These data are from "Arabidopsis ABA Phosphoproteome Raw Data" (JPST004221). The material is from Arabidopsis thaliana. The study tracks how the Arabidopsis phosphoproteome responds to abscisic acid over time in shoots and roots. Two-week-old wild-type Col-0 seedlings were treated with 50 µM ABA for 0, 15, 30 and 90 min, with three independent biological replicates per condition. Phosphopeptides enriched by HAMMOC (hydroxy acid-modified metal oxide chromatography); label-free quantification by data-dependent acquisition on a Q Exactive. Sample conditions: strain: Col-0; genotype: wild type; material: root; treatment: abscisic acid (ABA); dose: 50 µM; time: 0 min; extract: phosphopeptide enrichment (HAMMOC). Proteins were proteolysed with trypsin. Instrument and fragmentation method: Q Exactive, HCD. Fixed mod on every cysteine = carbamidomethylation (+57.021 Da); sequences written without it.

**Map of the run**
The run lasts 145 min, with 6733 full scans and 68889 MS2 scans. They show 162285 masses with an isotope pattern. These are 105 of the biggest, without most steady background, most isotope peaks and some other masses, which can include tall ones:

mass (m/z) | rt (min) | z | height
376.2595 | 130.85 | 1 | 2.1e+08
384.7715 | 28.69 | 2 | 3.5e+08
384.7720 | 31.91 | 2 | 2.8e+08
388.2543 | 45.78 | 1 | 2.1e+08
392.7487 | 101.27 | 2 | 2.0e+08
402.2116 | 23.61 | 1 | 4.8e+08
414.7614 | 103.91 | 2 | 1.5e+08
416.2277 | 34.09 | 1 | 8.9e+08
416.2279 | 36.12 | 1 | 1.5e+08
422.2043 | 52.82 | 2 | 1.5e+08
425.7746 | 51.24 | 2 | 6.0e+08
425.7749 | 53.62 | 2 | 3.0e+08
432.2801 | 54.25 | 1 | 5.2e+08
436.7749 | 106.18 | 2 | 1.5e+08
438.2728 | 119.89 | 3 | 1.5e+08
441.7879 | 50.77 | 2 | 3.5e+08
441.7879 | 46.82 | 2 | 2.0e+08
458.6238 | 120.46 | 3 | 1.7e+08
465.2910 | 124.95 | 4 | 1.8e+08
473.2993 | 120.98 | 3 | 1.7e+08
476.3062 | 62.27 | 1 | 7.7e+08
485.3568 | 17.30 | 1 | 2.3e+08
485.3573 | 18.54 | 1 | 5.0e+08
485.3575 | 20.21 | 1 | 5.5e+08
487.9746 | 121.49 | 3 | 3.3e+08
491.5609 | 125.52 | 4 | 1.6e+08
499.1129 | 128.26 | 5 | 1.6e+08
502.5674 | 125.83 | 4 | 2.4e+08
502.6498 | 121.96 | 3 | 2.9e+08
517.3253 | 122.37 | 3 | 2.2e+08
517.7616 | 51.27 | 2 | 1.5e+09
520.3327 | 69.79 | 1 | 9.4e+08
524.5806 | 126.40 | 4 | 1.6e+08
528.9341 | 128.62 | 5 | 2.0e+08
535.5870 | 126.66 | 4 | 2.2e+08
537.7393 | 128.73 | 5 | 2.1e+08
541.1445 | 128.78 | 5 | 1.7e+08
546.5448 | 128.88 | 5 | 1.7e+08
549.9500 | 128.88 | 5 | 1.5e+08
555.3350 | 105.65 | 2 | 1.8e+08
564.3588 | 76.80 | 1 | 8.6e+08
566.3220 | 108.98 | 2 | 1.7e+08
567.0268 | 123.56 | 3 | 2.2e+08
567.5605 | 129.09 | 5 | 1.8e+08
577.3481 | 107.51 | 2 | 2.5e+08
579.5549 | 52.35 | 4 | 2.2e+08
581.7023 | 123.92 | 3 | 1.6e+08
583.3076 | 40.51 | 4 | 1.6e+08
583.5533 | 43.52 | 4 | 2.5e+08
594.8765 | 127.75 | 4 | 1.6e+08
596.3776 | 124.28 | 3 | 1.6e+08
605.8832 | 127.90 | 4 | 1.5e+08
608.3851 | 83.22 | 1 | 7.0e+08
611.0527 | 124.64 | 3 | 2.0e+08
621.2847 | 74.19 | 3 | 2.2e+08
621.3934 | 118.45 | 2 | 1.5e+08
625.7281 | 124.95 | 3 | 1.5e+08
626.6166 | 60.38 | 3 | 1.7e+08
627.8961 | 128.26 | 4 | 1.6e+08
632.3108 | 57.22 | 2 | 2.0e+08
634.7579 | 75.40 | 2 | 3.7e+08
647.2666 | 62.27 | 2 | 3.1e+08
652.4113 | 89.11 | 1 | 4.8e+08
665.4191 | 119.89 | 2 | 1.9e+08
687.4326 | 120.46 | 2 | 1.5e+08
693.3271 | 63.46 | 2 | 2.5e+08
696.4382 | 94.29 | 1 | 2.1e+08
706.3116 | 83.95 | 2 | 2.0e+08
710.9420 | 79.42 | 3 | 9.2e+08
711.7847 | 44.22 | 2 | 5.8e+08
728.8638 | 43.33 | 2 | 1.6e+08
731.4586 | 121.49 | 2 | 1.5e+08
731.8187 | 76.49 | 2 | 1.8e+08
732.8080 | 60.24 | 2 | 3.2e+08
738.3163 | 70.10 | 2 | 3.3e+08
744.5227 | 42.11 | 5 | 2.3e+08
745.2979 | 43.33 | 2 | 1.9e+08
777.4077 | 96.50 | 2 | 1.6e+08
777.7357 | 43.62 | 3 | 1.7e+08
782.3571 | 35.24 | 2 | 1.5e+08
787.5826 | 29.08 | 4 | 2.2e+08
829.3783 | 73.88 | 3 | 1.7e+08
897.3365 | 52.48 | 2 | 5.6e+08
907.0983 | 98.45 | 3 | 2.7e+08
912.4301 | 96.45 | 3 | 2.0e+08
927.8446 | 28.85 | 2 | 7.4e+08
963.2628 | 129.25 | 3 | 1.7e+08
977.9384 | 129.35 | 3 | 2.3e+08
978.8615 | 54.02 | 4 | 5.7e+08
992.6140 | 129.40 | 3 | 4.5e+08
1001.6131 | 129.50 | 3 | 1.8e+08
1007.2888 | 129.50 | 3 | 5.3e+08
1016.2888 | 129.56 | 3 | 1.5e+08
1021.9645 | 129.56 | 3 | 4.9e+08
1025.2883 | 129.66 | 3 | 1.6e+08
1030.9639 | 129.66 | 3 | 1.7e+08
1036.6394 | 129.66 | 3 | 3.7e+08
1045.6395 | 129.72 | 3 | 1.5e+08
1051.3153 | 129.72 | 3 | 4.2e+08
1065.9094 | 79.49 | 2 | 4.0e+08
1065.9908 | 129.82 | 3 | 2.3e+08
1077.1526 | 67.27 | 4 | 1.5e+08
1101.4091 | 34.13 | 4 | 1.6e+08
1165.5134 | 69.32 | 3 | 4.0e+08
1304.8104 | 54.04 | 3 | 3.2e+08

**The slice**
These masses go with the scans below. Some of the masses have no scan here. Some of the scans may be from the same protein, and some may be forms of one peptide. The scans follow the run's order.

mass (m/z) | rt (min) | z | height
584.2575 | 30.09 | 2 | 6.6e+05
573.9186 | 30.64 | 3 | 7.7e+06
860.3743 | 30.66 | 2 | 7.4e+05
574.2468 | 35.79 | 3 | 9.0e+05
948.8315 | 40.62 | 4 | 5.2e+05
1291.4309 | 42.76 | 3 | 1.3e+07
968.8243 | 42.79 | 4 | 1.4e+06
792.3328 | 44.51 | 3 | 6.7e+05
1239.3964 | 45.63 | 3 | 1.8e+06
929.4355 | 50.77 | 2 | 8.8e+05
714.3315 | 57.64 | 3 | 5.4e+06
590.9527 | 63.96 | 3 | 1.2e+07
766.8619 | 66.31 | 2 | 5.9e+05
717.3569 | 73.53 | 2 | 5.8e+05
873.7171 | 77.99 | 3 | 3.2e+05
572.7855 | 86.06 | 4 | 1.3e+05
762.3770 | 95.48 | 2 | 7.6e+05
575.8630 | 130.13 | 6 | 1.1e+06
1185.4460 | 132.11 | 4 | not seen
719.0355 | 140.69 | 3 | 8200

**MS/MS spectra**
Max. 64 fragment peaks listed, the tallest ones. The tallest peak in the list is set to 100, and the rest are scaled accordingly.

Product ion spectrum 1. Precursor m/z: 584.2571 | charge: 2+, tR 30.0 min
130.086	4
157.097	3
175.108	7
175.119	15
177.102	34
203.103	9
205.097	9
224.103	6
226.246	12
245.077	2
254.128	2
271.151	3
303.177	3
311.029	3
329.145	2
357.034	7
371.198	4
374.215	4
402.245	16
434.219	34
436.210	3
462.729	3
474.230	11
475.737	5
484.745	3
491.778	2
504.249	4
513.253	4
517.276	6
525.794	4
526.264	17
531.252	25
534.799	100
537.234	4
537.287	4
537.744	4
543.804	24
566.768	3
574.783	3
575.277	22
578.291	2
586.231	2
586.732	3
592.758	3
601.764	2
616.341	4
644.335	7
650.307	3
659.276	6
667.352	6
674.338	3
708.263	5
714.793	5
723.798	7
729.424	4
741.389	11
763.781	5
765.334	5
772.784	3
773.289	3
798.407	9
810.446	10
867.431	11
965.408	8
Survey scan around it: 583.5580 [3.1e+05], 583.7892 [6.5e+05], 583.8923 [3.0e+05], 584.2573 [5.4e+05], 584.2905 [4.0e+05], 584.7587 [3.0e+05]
Assignments: a2 (175.108); y1 (175.119); b2 (203.103); b4-H3PO4 (329.145); y7++ (371.198); y9-H3PO4++ (434.219); y4 (474.230); y10-H3PO4++ (484.745); y5 (531.252); y6 (644.335); y7 (741.389); y8 (798.407); y9-H3PO4 (867.431); y9 (965.408)
Best candidate: TTS[+79.9663]GPLGPSDR
Match confidence: 99%

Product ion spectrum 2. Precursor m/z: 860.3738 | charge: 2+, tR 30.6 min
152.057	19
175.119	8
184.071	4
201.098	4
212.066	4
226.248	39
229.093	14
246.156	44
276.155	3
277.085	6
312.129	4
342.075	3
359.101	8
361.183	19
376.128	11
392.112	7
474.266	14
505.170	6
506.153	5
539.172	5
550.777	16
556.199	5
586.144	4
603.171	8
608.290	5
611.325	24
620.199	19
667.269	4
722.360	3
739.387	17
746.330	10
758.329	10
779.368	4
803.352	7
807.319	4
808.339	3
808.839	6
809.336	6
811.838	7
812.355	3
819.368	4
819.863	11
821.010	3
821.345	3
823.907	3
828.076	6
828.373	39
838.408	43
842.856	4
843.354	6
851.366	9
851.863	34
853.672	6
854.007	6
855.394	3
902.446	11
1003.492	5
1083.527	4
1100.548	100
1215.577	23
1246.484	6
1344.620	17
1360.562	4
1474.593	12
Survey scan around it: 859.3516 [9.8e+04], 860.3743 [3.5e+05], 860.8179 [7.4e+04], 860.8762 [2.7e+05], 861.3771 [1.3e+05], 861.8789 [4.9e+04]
Assignments: y1 (175.119); a2 (201.098); b2-NH3 (212.066); b2 (229.093); y2 (246.156); M[+15.9949]E internal (277.085); b3-CH4SO (312.129); b3-NH3 (359.101); y3 (361.183); b3 (376.128); M[+15.9949]ED internal (392.112); y4 (474.266); b4 (505.170); NM[+15.9949]ED internal (506.153); y9++ (550.777); b5-CH4SO (556.199); b5-NH3 (603.171); y10++ (608.290); y5 (611.325); b5 (620.199); y6-NH3 (722.360); y6 (739.387); y12++ (746.330); y13++ (803.352); p-CH4SO++ (828.373); p-H2O++ (851.366); p-NH3++ (851.863); y7 (902.446); y8 (1003.492); y9-NH3 (1083.527); y9 (1100.548); y10 (1215.577); b10 (1246.484); y11 (1344.620); b12 (1474.593)
Best candidate: NNM[+15.9949]EDPTYQHIDAR
Match confidence: 99%

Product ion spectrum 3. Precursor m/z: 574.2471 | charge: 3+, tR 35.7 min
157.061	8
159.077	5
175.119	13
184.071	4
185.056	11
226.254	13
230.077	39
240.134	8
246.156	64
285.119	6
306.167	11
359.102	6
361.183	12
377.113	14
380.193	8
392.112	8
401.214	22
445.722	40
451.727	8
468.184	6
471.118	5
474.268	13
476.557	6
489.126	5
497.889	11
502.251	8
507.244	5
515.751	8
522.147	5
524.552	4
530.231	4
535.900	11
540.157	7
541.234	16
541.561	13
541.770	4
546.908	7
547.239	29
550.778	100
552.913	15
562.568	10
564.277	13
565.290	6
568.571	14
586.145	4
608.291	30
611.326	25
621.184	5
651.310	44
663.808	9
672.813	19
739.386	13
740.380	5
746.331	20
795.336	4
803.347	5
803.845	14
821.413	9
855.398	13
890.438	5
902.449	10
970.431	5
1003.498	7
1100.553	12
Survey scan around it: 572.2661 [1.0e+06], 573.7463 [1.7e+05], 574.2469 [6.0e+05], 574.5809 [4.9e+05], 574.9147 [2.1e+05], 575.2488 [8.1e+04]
Compared with scan 2, the neutral mass is about 0.99 Da heavier. The peaks in common include that scan's y5, y6, y7, y8, y9, y9++, y10++ and y12++. Moved by the same mass, divided by the ion's charge: that scan's b2 to 230.077, b3 to 377.113, b5 to 621.184, y13++ to 803.845.
Assignments: y1 (175.119); b2 (230.077); y2 (246.156); y5++ (306.167); b3-H2O (359.102); y3 (361.183); b3 (377.113); N[+0.9840]M[+15.9949]E internal (392.112); y7++ (451.727); y4 (474.268); b4-NH3 (489.126); y12+++ (497.889); y8++ (502.251); y9-H2O++ (541.770); y9++ (550.778); p-CH4SO+++ (552.913); p-NH3+++ (568.571); y10++ (608.291); y5 (611.326); b5 (621.184); y11-H2O++ (663.808); y11++ (672.813); y6 (739.386); y12++ (746.331); y13-NH3++ (795.336); y13++ (803.845); y7 (902.449); y8 (1003.498); y9 (1100.553)
Best candidate: NN[+0.9840]M[+15.9949]EDPTYQHIDAR
Match confidence: 75%
Not ruled out: N[+0.9840]NM[+15.9949]EDPTYQHIDAR [20%]
Too few site-determining ions to place the modification firmly.

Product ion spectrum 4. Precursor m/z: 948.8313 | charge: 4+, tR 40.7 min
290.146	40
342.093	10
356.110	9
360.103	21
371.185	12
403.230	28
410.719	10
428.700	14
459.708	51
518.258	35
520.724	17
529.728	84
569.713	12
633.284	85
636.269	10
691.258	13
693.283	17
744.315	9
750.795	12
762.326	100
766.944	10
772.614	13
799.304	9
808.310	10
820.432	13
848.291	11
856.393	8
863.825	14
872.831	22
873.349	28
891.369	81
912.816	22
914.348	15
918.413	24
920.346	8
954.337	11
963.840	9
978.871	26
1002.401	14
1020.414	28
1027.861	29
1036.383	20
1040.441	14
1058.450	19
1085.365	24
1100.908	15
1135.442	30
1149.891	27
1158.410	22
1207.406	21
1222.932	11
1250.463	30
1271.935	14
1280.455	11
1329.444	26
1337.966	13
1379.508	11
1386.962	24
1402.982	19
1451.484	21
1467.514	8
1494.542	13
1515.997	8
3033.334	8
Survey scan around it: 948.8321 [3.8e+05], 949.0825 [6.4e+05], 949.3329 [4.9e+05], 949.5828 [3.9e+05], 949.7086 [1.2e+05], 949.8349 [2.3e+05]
Assignments: y2 (290.146); DDE-H2O internal (342.093); DDE internal (360.103); b6++ (371.185); y3 (403.230); b7++ (428.700); y4 (518.258); b9-H2O++ (520.724); b9++ (529.728); y5 (633.284); b12++ (693.283); y6-H2O (744.315); b13++ (750.795); y6 (762.326); b14-H2O++ (799.304); b14++ (808.310); b21+++ (848.291); b7 (856.393); b15-H2O++ (863.825); b15++ (872.831); y7 (891.369); b16-H3PO4++ (914.348); b16-H2O++ (954.337); b17-H3PO4++ (978.871); y8-H2O (1002.401); y8 (1020.414); b17++ (1027.861); b18-H3PO4++ (1036.383); b9-H2O (1040.441); b9 (1058.450); b18++ (1085.365); b19-H3PO4++ (1100.908); y9 (1135.442); b19++ (1149.891); b20-H3PO4++ (1158.410); b20++ (1207.406); b21-H3PO4++ (1222.932); y10 (1250.463); b21++ (1271.935); b22-H3PO4++ (1280.455); b22++ (1329.444); b23-H3PO4++ (1337.966); y11 (1379.508); b23++ (1386.962); b24++ (1451.484); y12 (1494.542); b25++ (1515.997)
Best candidate: RRPTDDDSDPDDDDET[+79.9663]EDEDEDDEEEDDLDR
Match confidence: 70%
Not ruled out: RRPTDDDS[+79.9663]DPDDDDETEDEDEDDEEEDDLDR [30%]
Too few site-determining ions to place the modification firmly.

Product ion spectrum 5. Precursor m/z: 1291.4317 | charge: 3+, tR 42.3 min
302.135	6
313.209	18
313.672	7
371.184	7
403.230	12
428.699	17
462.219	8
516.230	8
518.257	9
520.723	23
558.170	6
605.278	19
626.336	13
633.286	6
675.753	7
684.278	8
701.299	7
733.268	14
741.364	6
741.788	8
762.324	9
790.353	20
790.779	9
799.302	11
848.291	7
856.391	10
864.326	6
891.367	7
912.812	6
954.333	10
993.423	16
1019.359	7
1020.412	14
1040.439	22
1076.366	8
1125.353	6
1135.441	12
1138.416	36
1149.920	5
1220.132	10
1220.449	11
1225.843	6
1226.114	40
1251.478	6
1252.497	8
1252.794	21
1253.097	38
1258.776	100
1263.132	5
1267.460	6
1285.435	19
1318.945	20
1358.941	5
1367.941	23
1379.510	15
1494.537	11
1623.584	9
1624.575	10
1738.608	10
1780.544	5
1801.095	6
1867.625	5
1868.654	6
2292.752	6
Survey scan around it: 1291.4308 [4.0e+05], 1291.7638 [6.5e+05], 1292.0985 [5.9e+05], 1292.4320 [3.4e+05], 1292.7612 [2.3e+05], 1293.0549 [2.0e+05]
Assignments: b2 (313.209); b5++ (313.672); b6++ (371.184); y3 (403.230); b7++ (428.699); y4 (518.257); b9-H3PO4++ (520.723); PDDDD internal (558.170); b5 (626.336); y5 (633.286); b11++ (675.753); b12-H3PO4++ (684.278); b12++ (733.268); b6 (741.364); b13-H3PO4++ (741.788); y6 (762.324); b13++ (790.779); b14-H3PO4++ (799.302); b14++ (848.291); b7 (856.391); y7 (891.367); b15++ (912.812); b16-H3PO4++ (954.333); y8 (1020.412); b9-H3PO4 (1040.439); b18-H3PO4++ (1076.366); b18++ (1125.353); y9 (1135.441); b9 (1138.416); p-H3PO4+++ (1258.776); p-H2O+++ (1285.435); y22-H3PO4++ (1318.945); y22-H2O++ (1358.941); y22++ (1367.941); y11 (1379.510); y12 (1494.537); y13 (1623.584); y13 M+1 (1624.575); y14 (1738.608); y29++ (1780.544); y18 (2292.752)
Best candidate: RRPTDDDS[+79.9663]DPDDDDET[+79.9663]EDEDEDDEEEDDLDR
Match confidence: 99%

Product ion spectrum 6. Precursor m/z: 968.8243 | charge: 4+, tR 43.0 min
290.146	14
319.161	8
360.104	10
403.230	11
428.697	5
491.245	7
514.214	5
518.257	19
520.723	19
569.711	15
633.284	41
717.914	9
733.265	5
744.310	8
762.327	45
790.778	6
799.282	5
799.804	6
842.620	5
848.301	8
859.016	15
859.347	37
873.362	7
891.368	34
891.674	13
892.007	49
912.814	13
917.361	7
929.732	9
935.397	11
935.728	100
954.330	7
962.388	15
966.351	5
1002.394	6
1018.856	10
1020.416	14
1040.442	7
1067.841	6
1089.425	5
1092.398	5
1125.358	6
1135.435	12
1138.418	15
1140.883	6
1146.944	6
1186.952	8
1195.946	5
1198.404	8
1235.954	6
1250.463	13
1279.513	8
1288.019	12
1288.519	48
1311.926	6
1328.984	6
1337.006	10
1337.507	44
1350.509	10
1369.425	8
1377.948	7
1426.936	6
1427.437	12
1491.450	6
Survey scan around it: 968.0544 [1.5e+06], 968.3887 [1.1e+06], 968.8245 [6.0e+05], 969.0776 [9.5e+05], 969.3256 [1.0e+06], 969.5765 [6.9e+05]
The same neutral mass as scan 5, at another charge. Recurring here: scan 5's b18++, y3, y4, y5, y6, y7, y8 and y9.
Assignments: y2 (290.146); DDE internal (360.104); y3 (403.230); b7++ (428.697); y4 (518.257); b9-H3PO4++ (520.723); b9++ (569.711); y5 (633.284); b12++ (733.265); y6-H2O (744.310); y6 (762.327); b13++ (790.778); y7-H2O (873.362); y7 (891.368); b15++ (912.814); b16-H3PO4++ (954.330); y8-H2O (1002.394); b17-H3PO4++ (1018.856); y8 (1020.416); b9-H3PO4 (1040.442); b17++ (1067.841); b18++ (1125.358); y9 (1135.435); b9 (1138.418); b19-H3PO4++ (1140.883); b20-H3PO4++ (1198.404); y10 (1250.463); b22++ (1369.425); b23-H3PO4++ (1377.948); b23++ (1426.936); b23++ M+1 (1427.437); b24++ (1491.450)
Best candidate: RRPTDDDS[+79.9663]DPDDDDET[+79.9663]EDEDEDDEEEDDLDR
Match confidence: 80%
Not ruled out: RRPT[+79.9663]DDDSDPDDDDET[+79.9663]EDEDEDDEEEDDLDR [15%]
Too few site-determining ions to place the modification firmly.

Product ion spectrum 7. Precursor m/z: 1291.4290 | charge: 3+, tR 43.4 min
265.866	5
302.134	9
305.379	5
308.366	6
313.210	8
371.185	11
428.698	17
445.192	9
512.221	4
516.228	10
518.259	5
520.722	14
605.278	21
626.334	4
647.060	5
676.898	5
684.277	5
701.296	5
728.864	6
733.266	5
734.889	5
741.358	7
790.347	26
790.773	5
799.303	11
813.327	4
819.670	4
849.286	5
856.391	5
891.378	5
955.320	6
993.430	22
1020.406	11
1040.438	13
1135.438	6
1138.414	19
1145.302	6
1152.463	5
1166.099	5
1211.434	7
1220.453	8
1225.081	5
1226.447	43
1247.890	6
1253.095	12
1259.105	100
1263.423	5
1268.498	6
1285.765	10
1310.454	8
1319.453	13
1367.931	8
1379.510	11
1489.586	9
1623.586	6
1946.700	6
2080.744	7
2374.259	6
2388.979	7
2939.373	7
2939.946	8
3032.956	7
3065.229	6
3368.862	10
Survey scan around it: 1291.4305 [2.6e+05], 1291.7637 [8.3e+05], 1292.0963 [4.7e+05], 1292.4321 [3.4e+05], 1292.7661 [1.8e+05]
Same precursor as scan 5. The peaks in common include scan 5's b13++, y4, y7, y8, y9, y11, y13 and y22++.
Assignments: b2 (313.210); b6++ (371.185); b7++ (428.698); y4 (518.259); b9-H3PO4++ (520.722); b5 (626.334); b12-H3PO4++ (684.277); b12++ (733.266); b6 (741.358); b13++ (790.773); b14-H3PO4++ (799.303); b7 (856.391); y7 (891.378); y8 (1020.406); b9-H3PO4 (1040.438); y9 (1135.438); b9 (1138.414); p-NH3+++ (1285.765); y22++ (1367.931); y11 (1379.510); y13 (1623.586)
Best candidate: RRPTDDDS[+79.9663]DPDDDDET[+79.9663]EDEDEDDEEEDDLDR
Match confidence: 90%

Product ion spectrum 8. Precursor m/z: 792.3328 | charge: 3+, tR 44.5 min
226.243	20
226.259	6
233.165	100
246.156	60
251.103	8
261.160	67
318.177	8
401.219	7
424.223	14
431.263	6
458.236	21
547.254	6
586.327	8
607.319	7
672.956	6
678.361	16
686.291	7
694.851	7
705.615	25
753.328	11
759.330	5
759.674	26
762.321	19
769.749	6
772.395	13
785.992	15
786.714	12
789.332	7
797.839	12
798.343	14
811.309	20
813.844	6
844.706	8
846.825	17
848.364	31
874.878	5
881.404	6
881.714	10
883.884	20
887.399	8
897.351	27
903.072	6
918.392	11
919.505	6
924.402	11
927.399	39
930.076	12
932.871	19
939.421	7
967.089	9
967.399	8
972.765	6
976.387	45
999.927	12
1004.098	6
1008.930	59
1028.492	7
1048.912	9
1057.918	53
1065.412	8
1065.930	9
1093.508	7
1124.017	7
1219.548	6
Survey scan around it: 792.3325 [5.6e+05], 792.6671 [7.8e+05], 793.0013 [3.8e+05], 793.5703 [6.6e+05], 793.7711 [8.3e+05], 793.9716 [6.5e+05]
Assignments: a2 (233.165); y2 (246.156); YS internal (251.103); b2 (261.160); b3 (424.223); y4 (458.236); y10-H3PO4++ (547.254); y5 (586.327); y19+++ (705.615); p-H3PO4+++ (759.674); y14-H3PO4++ (762.321); y7 (772.395); y15-H3PO4++ (797.839); y15-H3PO4++ M+1 (798.343); y14++ (811.309); y15++ (846.825); y16-H3PO4++ (848.364); y17-H3PO4++ (883.884); y16++ (897.351); y18-H3PO4++ (927.399); y17++ (932.871); y18++ (976.387); y19-H3PO4++ (1008.930); y19-H2O++ (1048.912); y19++ (1057.918); b19++ (1065.412); y10-H3PO4 (1093.508)
Best candidate: FLYSATAGEEDHS[+79.9663]DGEKPDAR
Match confidence: 99%
Probably mixed in: KGELADGEVEKDDDSEVQIGNK (3+), giving y3 (318.177); y4 (431.263); b10 (1028.492); y11 (1219.548)

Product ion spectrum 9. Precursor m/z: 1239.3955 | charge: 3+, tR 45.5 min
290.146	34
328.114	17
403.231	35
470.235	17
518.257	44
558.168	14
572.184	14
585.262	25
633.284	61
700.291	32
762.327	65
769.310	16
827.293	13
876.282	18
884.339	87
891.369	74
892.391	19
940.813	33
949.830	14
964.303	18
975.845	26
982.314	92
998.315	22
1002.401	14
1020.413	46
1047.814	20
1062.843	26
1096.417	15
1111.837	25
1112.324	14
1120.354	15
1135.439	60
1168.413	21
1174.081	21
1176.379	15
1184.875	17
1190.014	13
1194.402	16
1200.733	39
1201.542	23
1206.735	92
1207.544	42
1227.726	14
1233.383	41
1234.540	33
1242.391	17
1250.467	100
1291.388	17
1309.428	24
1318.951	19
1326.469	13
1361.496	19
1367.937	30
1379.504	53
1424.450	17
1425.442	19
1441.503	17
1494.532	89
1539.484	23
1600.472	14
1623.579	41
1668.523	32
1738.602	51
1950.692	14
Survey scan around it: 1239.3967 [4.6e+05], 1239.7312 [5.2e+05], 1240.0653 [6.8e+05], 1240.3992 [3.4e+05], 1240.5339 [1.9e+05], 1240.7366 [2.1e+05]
Against scan 7, this peptide measures about 156.10 Da lighter. The peaks in common include that scan's y4, y7, y8, y9, y11, y13 and y22++. Moved by the same mass: scan 7's b5 to 470.235 (b4 here), b6 to 585.262 (b5 here), b7 to 700.291 (b6 here), b9 to 982.314 (b8 here).
Assignments: y2 (290.146); DPD internal (328.114); y3 (403.231); b4 (470.235); y4 (518.257); PDDDD internal (558.168); b5 (585.262); y5 (633.284); b6 (700.291); y6 (762.327); b7-H3PO4 (769.310); b15-H3PO4++ (876.282); b8-H3PO4 (884.339); y7 (891.369); b8-H2O (964.303); y16-H3PO4++ (975.845); b8 (982.314); b17-H3PO4++ (998.315); y8-H2O (1002.401); y8 (1020.413); b18-H3PO4++ (1062.843); b10-H3PO4 (1096.417); b19-H3PO4++ (1120.354); y9 (1135.439); b10-H2O (1176.379); b20-H3PO4++ (1184.875); b10 (1194.402); p-H3PO4+++ (1206.735); p-H2O+++ (1233.383); b21-H3PO4++ (1242.391); y10 (1250.467); b11 (1309.428); y22-H3PO4++ (1318.951); b12-H3PO4 (1326.469); y11-H2O (1361.496); y22++ (1367.937); y11 (1379.504); b12 (1424.450); y23++ (1425.442); b13-H3PO4 (1441.503); y12 (1494.532); b13 (1539.484); y13 (1623.579); b14 (1668.523); y14 (1738.602); y16-H3PO4 (1950.692)
Best candidate: RPTDDDS[+79.9663]DPDDDDET[+79.9663]EDEDEDDEEEDDLDR
Match confidence: 99%

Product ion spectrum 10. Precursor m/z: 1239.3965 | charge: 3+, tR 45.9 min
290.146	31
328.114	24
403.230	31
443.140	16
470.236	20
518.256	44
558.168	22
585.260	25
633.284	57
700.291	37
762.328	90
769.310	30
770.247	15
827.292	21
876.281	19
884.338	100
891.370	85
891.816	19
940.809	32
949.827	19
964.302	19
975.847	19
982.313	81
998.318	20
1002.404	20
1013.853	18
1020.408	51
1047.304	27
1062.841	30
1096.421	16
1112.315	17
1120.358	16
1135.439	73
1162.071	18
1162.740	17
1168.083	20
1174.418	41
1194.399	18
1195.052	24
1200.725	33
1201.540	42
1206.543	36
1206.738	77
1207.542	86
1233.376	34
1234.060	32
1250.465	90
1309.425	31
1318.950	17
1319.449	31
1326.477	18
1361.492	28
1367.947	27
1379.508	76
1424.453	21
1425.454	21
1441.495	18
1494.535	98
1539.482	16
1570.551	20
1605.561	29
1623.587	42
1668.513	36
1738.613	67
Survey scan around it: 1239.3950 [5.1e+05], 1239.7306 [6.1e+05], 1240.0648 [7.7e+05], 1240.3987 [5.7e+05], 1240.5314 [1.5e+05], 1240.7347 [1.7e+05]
Same precursor as scan 9 and at about the same time. The peaks in common include that scan's y9, y10, y11, y12, y13, y14, y22++ and y23++.
Assignments: y2 (290.146); DPD internal (328.114); y3 (403.230); DPDD internal (443.140); b4 (470.236); y4 (518.256); PDDDD internal (558.168); b5 (585.260); y5 (633.284); b6 (700.291); y6 (762.328); b7-H3PO4 (769.310); b13++ (770.247); b15-H3PO4++ (876.281); b8-H3PO4 (884.338); y7 (891.370); b16-H3PO4++ (940.809); b8-H2O (964.302); y16-H3PO4++ (975.847); b8 (982.313); b17-H3PO4++ (998.318); y8-H2O (1002.404); y8 (1020.408); b17++ (1047.304); b18-H3PO4++ (1062.841); b10-H3PO4 (1096.421); b19-H3PO4++ (1120.358); y9 (1135.439); b10 (1194.399); p-H3PO4+++ (1206.738); y10 (1250.465); b11 (1309.425); y22-H3PO4++ (1318.950); y22-H3PO4++ M+1 (1319.449); b12-H3PO4 (1326.477); y11-H2O (1361.492); y22++ (1367.947); y11 (1379.508); b12 (1424.453); y23++ (1425.454); b13-H3PO4 (1441.495); y12 (1494.535); b13 (1539.482); b14-H3PO4 (1570.551); y13-H2O (1605.561); y13 (1623.587); b14 (1668.513); y14 (1738.613)
Best candidate: RPTDDDS[+79.9663]DPDDDDET[+79.9663]EDEDEDDEEEDDLDR
Match confidence: 99%

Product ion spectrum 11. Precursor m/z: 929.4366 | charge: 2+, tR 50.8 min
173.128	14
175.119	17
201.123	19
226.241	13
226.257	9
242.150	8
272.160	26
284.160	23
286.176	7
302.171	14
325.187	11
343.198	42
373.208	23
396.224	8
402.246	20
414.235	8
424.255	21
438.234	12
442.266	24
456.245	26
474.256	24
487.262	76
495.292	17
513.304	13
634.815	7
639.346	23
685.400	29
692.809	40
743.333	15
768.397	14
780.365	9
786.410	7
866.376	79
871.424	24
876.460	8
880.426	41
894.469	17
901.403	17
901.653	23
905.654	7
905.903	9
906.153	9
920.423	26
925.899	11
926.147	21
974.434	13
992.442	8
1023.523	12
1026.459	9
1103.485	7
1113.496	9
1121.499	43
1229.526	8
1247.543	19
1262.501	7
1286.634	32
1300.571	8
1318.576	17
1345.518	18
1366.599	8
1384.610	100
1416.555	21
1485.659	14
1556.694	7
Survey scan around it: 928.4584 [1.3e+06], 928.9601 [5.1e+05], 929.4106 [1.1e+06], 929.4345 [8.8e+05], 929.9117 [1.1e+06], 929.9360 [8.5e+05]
Assignments: y1 (175.119); b3-H2O (284.160); TIA internal (286.176); b3 (302.171); b4 (373.208); y3 (402.246); SVQV internal (414.235); b5-H2O (456.245); b5 (474.256); y6 (685.400); y13++ (692.809); y14++ (743.333); y16-H3PO4++ (786.410); p-H2O++ (920.423); y9 (1026.459); y10 (1113.496); y13-H3PO4 (1286.634); y13-H2O (1366.599); y13 (1384.610); y14 (1485.659); y15 (1556.694)
Best candidate: STIATPSSSSSS[+79.9663]PSVQVR
Match confidence: 70%
Not ruled out: STIATPSSSSS[+79.9663]SPSVQVR [15%]; STIATPSSSS[+79.9663]SSPSVQVR [10%]
Too few site-determining ions to place the modification firmly.

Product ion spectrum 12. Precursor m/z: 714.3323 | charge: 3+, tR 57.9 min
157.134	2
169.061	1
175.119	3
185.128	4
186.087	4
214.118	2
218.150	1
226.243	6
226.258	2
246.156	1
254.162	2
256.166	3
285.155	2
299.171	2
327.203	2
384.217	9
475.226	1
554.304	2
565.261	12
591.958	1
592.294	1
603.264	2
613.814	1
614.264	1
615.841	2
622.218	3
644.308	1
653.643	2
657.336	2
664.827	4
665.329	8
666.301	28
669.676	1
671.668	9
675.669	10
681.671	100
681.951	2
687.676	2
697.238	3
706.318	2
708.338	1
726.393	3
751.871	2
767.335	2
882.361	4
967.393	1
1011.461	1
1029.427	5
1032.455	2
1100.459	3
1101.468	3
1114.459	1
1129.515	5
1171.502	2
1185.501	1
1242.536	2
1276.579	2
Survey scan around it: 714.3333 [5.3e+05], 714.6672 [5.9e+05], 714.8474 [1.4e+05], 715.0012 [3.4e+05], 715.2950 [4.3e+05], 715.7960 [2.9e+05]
Assignments: y1 (175.119); RP internal (254.162); y7++ (384.217); y5 (554.304); y16+++ (591.958); y16+++ M+1 (592.294); y12++ (613.814); b5-NH3 (622.218); p-H3PO4+++ (681.671); y14++ (751.871); b12-H3PO4 (1276.579)
Best candidate: LSS[+79.9663]RDFESLGSDGRPGPQR
Match confidence: 45%
Not ruled out: LS[+79.9663]SRDFESLGSDGRPGPQR [45%]
Too few site-determining ions to place the modification firmly.

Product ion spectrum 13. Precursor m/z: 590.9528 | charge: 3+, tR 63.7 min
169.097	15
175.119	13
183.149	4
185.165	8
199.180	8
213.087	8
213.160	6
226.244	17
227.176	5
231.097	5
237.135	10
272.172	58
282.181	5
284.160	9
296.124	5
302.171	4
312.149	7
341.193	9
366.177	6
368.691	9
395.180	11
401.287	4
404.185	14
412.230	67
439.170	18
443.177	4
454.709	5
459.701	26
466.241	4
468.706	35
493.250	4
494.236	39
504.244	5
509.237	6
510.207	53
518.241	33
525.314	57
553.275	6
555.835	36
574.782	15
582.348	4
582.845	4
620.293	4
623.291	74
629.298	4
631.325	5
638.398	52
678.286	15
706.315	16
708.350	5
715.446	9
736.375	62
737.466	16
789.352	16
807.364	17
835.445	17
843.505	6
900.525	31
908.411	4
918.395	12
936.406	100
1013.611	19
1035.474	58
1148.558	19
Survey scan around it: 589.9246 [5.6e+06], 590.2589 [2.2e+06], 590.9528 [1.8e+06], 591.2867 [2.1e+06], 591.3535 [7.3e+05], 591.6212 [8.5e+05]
Assignments: y1 (175.119); VL-CO internal (185.165); LL-CO internal (199.180); PD internal (213.087); VL internal (213.160); LL internal (227.176); TE internal (231.097); b2 (237.135); y2 (272.172); y5++ (312.149); y3-H3PO4 (341.193); b3 (366.177); y6++ (368.691); b8-H2O++ (395.180); b8++ (404.185); y4-H3PO4 (412.230); y3 (439.170); PDTE internal (443.177); b9-H2O++ (459.701); a5 (466.241); b9++ (468.706); b5 (494.236); b10-H2O++ (509.237); y4 (510.207); b10++ (518.241); y5-H3PO4 (525.314); b11++ (574.782); y5 (623.291); b12++ (631.325); y6-H3PO4 (638.398); b7 (706.315); y6 (736.375); y7-H3PO4 (737.466); b8-H2O (789.352); b8 (807.364); y7 (835.445); a9 (908.411); b9-H2O (918.395); b9 (936.406); b10 (1035.474); b11 (1148.558)
Best candidate: VHEGAPDTEVLLAS[+79.9663]PR
Match confidence: 99%
Probably mixed in: APLGQNTVLLR (2+), giving b2 (169.097); b3 (282.181); y3 (401.287); y6 (715.446); y7 (843.505); y8 (900.525); y9 (1013.611)

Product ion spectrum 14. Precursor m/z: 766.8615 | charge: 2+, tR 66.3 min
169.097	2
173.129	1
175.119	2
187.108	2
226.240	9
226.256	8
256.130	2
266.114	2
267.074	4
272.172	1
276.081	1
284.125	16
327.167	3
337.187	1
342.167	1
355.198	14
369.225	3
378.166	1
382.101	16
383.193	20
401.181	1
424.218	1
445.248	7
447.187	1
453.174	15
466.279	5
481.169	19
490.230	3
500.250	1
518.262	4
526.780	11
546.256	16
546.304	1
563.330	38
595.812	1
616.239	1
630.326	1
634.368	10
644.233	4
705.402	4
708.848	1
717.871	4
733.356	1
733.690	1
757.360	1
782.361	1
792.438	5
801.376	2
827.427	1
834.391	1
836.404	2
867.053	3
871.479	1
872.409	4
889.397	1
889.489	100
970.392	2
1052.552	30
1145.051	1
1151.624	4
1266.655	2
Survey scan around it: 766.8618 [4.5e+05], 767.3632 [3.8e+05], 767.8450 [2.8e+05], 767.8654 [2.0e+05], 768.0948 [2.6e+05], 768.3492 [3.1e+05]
Assignments: b2-H3PO4 (169.097); y1 (175.119); PSA internal (256.130); b2 (267.074); y2 (272.172); b3-H3PO4 (284.125); PSAA internal (327.167); AAPP internal (337.187); y3 (369.225); DVY internal (378.166); b3 (382.101); b4-H3PO4 (383.193); PSAAP internal (424.218); y9++ (445.248); a4 (453.174); y4 (466.279); b4 (481.169); y10-NH3++ (518.262); y10++ (526.780); b5-H3PO4 (546.256); y5-NH3 (546.304); y5 (563.330); a5 (616.239); y6 (634.368); b5 (644.233); y7 (705.402); p-H3PO4++ (717.871); y8 (792.438); b8-H3PO4 (801.376); y9-H2O (871.479); b9-H3PO4 (872.409); y9 (889.489); b9 (970.392); y10 (1052.552); y11 (1151.624); y12 (1266.655)
Best candidate: S[+79.9663]VDVYPSAAPPPPR
Match confidence: 99%

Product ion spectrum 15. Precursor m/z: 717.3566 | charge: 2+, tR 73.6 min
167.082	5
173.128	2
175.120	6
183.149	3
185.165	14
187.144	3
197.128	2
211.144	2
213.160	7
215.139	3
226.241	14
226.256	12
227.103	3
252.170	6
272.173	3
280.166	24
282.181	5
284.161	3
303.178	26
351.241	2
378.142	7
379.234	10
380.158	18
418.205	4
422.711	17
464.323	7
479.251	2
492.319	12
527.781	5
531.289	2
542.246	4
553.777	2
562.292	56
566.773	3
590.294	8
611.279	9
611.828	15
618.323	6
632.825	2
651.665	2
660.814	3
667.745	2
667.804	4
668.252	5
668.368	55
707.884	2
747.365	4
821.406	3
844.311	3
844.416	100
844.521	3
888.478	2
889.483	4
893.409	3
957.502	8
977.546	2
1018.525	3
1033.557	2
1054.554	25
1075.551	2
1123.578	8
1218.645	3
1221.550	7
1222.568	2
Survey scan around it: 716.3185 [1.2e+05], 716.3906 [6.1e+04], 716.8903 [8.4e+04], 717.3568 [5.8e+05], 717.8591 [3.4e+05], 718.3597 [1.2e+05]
Assignments: y1 (175.120); PL-CO internal (183.149); a2 (185.165); PL internal (211.144); b2 (213.160); PE internal (227.103); b3-H3PO4 (282.181); y2 (303.178); S[+79.9663]PL internal (378.142); b4-H3PO4 (379.234); b3 (380.158); y3 (418.205); y7++ (422.711); y8++ (479.251); b5-H3PO4 (492.319); y9++ (527.781); y4 (531.289); PESLD internal (542.246); y10-H3PO4++ (562.292); b5 (590.294); y10++ (611.279); y11-H3PO4++ (611.828); y5 (618.323); y11++ (660.814); p-H3PO4++ (668.368); y6 (747.365); y7 (844.416); y8 (957.502); b10-H3PO4 (1033.557); y9 (1054.554); y10-H3PO4 (1123.578); y10 (1221.550)
Best candidate: IVS[+79.9663]PLPESLDQR
Match confidence: 50%
Not ruled out: IVS[+79.9663]PLPESIDQR [50%]
These differ only by I and L, which have the same mass.

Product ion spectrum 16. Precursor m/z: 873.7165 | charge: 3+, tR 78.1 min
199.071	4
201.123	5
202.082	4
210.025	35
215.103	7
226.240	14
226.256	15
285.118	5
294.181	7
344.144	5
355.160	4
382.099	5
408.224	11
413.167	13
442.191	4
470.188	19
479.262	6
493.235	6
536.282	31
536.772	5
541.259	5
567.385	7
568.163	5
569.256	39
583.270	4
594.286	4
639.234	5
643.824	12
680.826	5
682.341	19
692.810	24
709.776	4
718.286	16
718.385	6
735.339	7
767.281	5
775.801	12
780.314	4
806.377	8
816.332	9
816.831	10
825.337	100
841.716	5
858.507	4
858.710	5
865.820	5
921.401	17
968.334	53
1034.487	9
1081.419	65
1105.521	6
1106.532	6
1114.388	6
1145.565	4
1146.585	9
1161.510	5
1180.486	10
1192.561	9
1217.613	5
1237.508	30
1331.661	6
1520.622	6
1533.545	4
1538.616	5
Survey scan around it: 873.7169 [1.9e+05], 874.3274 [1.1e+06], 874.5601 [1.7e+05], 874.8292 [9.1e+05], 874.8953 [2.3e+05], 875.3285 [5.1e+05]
Assignments: b2 (202.082); b3-H2O (285.118); y5 (493.235); y14++ (680.826); y7 (735.339); b8 (780.314); y8 (806.377); y9 (921.401); y10 (1034.487); y11 (1105.521); y11 M+1 (1106.532); b12-H3PO4 (1161.510); y12 (1192.561)
Best candidate: NSTFADGSGLQT[+79.9663]PASALDANQSGSSR
Match confidence: 80%

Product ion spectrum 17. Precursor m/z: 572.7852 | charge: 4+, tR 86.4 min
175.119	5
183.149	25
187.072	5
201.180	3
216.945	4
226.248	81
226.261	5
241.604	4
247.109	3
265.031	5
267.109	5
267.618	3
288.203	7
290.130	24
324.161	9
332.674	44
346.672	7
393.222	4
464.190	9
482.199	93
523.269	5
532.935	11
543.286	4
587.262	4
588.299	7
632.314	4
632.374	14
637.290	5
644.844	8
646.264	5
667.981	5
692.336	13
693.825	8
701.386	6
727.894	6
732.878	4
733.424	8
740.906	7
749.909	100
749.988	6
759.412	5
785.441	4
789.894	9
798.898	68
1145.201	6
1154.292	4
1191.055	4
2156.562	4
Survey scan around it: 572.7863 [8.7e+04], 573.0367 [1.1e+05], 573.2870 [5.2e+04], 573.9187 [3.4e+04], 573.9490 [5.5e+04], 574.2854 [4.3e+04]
Assignments: y1 (175.119); GE internal (187.072); b4++ (241.604); b2 (267.109); y2 (288.203); b5++ (290.130); b6++ (346.672); b4-H2O (464.190); b4 (482.199); y14+++ (532.935); y5-H3PO4 (543.286); y11-H3PO4++ (588.299); y11++ (637.290); y12-H3PO4++ (644.844); b6 (692.336); y12++ (693.825); y13-H3PO4++ (701.386); y14-H3PO4++ (749.909); y14-H2O++ (789.894); y14++ (798.898)
Best candidate: HESQPIPLLTHGHTVS[+79.9663]GEIR
Match confidence: 85%
Not ruled out: HESQPIPLLTHGHT[+79.9663]VSGEIR [5%]
Too few site-determining ions to place the modification firmly.

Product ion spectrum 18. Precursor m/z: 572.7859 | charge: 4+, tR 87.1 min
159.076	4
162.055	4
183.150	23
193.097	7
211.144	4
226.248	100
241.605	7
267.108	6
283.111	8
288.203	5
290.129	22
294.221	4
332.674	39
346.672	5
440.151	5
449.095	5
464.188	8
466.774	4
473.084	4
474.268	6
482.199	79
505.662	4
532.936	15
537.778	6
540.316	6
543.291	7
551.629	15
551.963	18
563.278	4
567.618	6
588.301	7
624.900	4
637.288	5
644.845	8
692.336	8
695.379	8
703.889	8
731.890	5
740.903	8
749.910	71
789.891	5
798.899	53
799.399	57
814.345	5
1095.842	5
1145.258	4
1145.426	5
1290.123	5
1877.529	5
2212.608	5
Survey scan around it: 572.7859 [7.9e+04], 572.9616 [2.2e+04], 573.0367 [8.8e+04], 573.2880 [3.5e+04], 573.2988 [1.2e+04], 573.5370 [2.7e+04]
The same precursor as scan 17. Recurring here: scan 17's b4++, b5++, b6, b6++, y2, y11++, y14++ and y14+++.
Assignments: PI-CO internal (183.150); PI internal (211.144); b4++ (241.605); b2 (267.108); y2 (288.203); b5++ (290.129); b6++ (346.672); b4-H2O (464.188); y4 (474.268); b4 (482.199); y14+++ (532.936); y10-H3PO4++ (537.778); y5-H3PO4 (543.291); y11-H3PO4++ (588.301); y11++ (637.288); y12-H3PO4++ (644.845); b6 (692.336); y14-H3PO4++ (749.910); y14-H2O++ (789.891); y14++ (798.899); y14++ M+1 (799.399)
Best candidate: HESQPIPLLTHGHTVS[+79.9663]GEIR
Match confidence: 85%
Not ruled out: HESQPIPLLTHGHT[+79.9663]VSGEIR [10%]
Too few site-determining ions to place the modification firmly.

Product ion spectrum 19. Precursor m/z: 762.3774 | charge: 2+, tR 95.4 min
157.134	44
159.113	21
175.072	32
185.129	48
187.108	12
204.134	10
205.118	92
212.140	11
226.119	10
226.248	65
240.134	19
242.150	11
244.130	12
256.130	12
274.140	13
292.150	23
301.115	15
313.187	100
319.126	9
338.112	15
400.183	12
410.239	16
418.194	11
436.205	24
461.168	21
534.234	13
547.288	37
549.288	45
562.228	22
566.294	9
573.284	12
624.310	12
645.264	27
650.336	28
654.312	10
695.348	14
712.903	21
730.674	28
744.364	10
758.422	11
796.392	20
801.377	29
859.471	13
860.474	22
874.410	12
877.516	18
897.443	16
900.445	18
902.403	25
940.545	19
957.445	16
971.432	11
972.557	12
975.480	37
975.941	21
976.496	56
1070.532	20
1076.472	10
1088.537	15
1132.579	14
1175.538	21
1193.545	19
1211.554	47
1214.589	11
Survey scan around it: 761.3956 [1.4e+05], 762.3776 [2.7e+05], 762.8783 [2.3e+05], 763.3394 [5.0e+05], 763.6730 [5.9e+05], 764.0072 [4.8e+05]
Assignments: a2 (157.134); SS internal (175.072); b2 (185.129); y2-H2O (187.108); y2 (205.118); QP internal (226.119); LQ internal (242.150); y3-H2O (274.140); y3 (292.150); b3 (313.187); GSSS internal (319.126); b4 (410.239); y5-H2O (418.194); y5 (436.205); y6 (549.288); PSS[+79.9663]PL internal (562.228); b6-H3PO4 (566.294); y7 (650.336); y9 (860.474); b8 (874.410); b9-H2O (957.445); b10-H2O (1070.532); b10 (1088.537); y12-H2O (1193.545); y12 (1211.554); b12-H2O (1214.589)
Best candidate: ALQPSS[+79.9663]PLTLGSSSV
Match confidence: 80%
Not ruled out: ALQPS[+79.9663]SPLTLGSSSV [10%]
Too few site-determining ions to place the modification firmly.

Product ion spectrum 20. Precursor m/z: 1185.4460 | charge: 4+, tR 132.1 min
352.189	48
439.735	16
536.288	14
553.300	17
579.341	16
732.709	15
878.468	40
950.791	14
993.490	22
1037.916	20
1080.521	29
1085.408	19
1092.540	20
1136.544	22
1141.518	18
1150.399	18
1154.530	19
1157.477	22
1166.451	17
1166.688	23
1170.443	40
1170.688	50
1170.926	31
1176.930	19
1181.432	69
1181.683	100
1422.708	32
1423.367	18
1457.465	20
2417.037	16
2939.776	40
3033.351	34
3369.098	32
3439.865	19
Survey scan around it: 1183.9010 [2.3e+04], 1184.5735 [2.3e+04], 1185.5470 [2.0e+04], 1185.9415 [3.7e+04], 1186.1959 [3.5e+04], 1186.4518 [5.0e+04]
Assignments: none made
Best candidate: unknown

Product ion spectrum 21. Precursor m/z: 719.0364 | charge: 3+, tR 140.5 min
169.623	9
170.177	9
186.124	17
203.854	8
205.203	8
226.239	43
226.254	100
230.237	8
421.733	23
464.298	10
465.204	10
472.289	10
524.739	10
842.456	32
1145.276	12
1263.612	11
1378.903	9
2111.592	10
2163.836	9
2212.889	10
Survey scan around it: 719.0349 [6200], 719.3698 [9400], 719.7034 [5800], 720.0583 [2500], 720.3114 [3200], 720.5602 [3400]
Assignments: none made
Best candidate: unassigned

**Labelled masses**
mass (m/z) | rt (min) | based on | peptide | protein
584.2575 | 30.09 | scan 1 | TTS[+79.9663]GPLGPSDR | Cellulose synthase (A0A7G2F7Q9)
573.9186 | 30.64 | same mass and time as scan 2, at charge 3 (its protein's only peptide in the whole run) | NNM[+15.9949]EDPTYQHIDAR | STR1 (rests on one peptide)
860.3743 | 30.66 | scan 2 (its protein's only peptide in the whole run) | NNM[+15.9949]EDPTYQHIDAR | STR1 (rests on one peptide)
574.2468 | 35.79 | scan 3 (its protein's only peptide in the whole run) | NN[+0.9840]M[+15.9949]EDPTYQHIDAR (site uncertain) | STR1 (rests on one peptide)
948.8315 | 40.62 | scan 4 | RRPTDDDSDPDDDDET[+79.9663]EDEDEDDEEEDDLDR (site uncertain) | DCAF1
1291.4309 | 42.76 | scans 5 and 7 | RRPTDDDS[+79.9663]DPDDDDET[+79.9663]EDEDEDDEEEDDLDR | DCAF1
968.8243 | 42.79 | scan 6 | RRPTDDDS[+79.9663]DPDDDDET[+79.9663]EDEDEDDEEEDDLDR (site uncertain) | DCAF1
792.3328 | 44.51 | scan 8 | FLYSATAGEEDHS[+79.9663]DGEKPDAR | F8K4.24
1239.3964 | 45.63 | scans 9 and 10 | RPTDDDS[+79.9663]DPDDDDET[+79.9663]EDEDEDDEEEDDLDR | DCAF1
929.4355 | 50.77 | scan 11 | STIATPSSSSSS[+79.9663]PSVQVR (site uncertain) | hypothetical protein (A0A7G2EAF0)
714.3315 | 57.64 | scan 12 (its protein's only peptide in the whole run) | LSS[+79.9663]RDFESLGSDGRPGPQR (site uncertain) | Y14 (rests on one peptide)
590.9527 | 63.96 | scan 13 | VHEGAPDTEVLLAS[+79.9663]PR | DCAF1
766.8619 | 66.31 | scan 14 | S[+79.9663]VDVYPSAAPPPPR | F8K4.24
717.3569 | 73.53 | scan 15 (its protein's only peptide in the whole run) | IVS[+79.9663]PLPESLDQR (I or L uncertain) | Uncharacterized protein (A0A5S9Y979) (rests on one peptide)
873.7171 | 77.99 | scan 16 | NSTFADGSGLQT[+79.9663]PASALDANQSGSSR (uncertain) | DCAF1, if the peptide is right
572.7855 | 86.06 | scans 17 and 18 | HESQPIPLLTHGHTVS[+79.9663]GEIR (site uncertain) | Cellulose synthase (A0A7G2F7Q9)
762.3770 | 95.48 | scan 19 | ALQPSS[+79.9663]PLTLGSSSV (site uncertain) | hypothetical protein (A0A7G2EAF0)
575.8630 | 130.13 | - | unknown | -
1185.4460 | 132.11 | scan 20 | unknown | -
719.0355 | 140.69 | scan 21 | unknown | -

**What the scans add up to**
- Scans 1, 17 and 18: 2 peptides of Cellulose synthase (AT9943_LOCUS17311, A0A7G2F7Q9). These scans cover residues 705-724 and 733-743 of its 1557 residues.
- Scans 4, 5, 6, 7, 9, 10 and 13: 3 peptides of DDB1- and CUL4-associated factor homolog 1 (DCAF1, Q9M086). These scans cover residues 336-351 and 1768-1798 of its 1883 residues. Scan 16 may belong here too.
- Scans 8 and 14: 2 peptides of F8K4.24 protein (F8K4.24, O80709). These scans cover residues 315-328 and 479-499 of its 684 residues.
- Scans 11 and 19: 2 peptides of hypothetical protein (At1g80690, A0A7G2EAF0). These scans cover residues 190-207 and 217-231 of its 231 residues.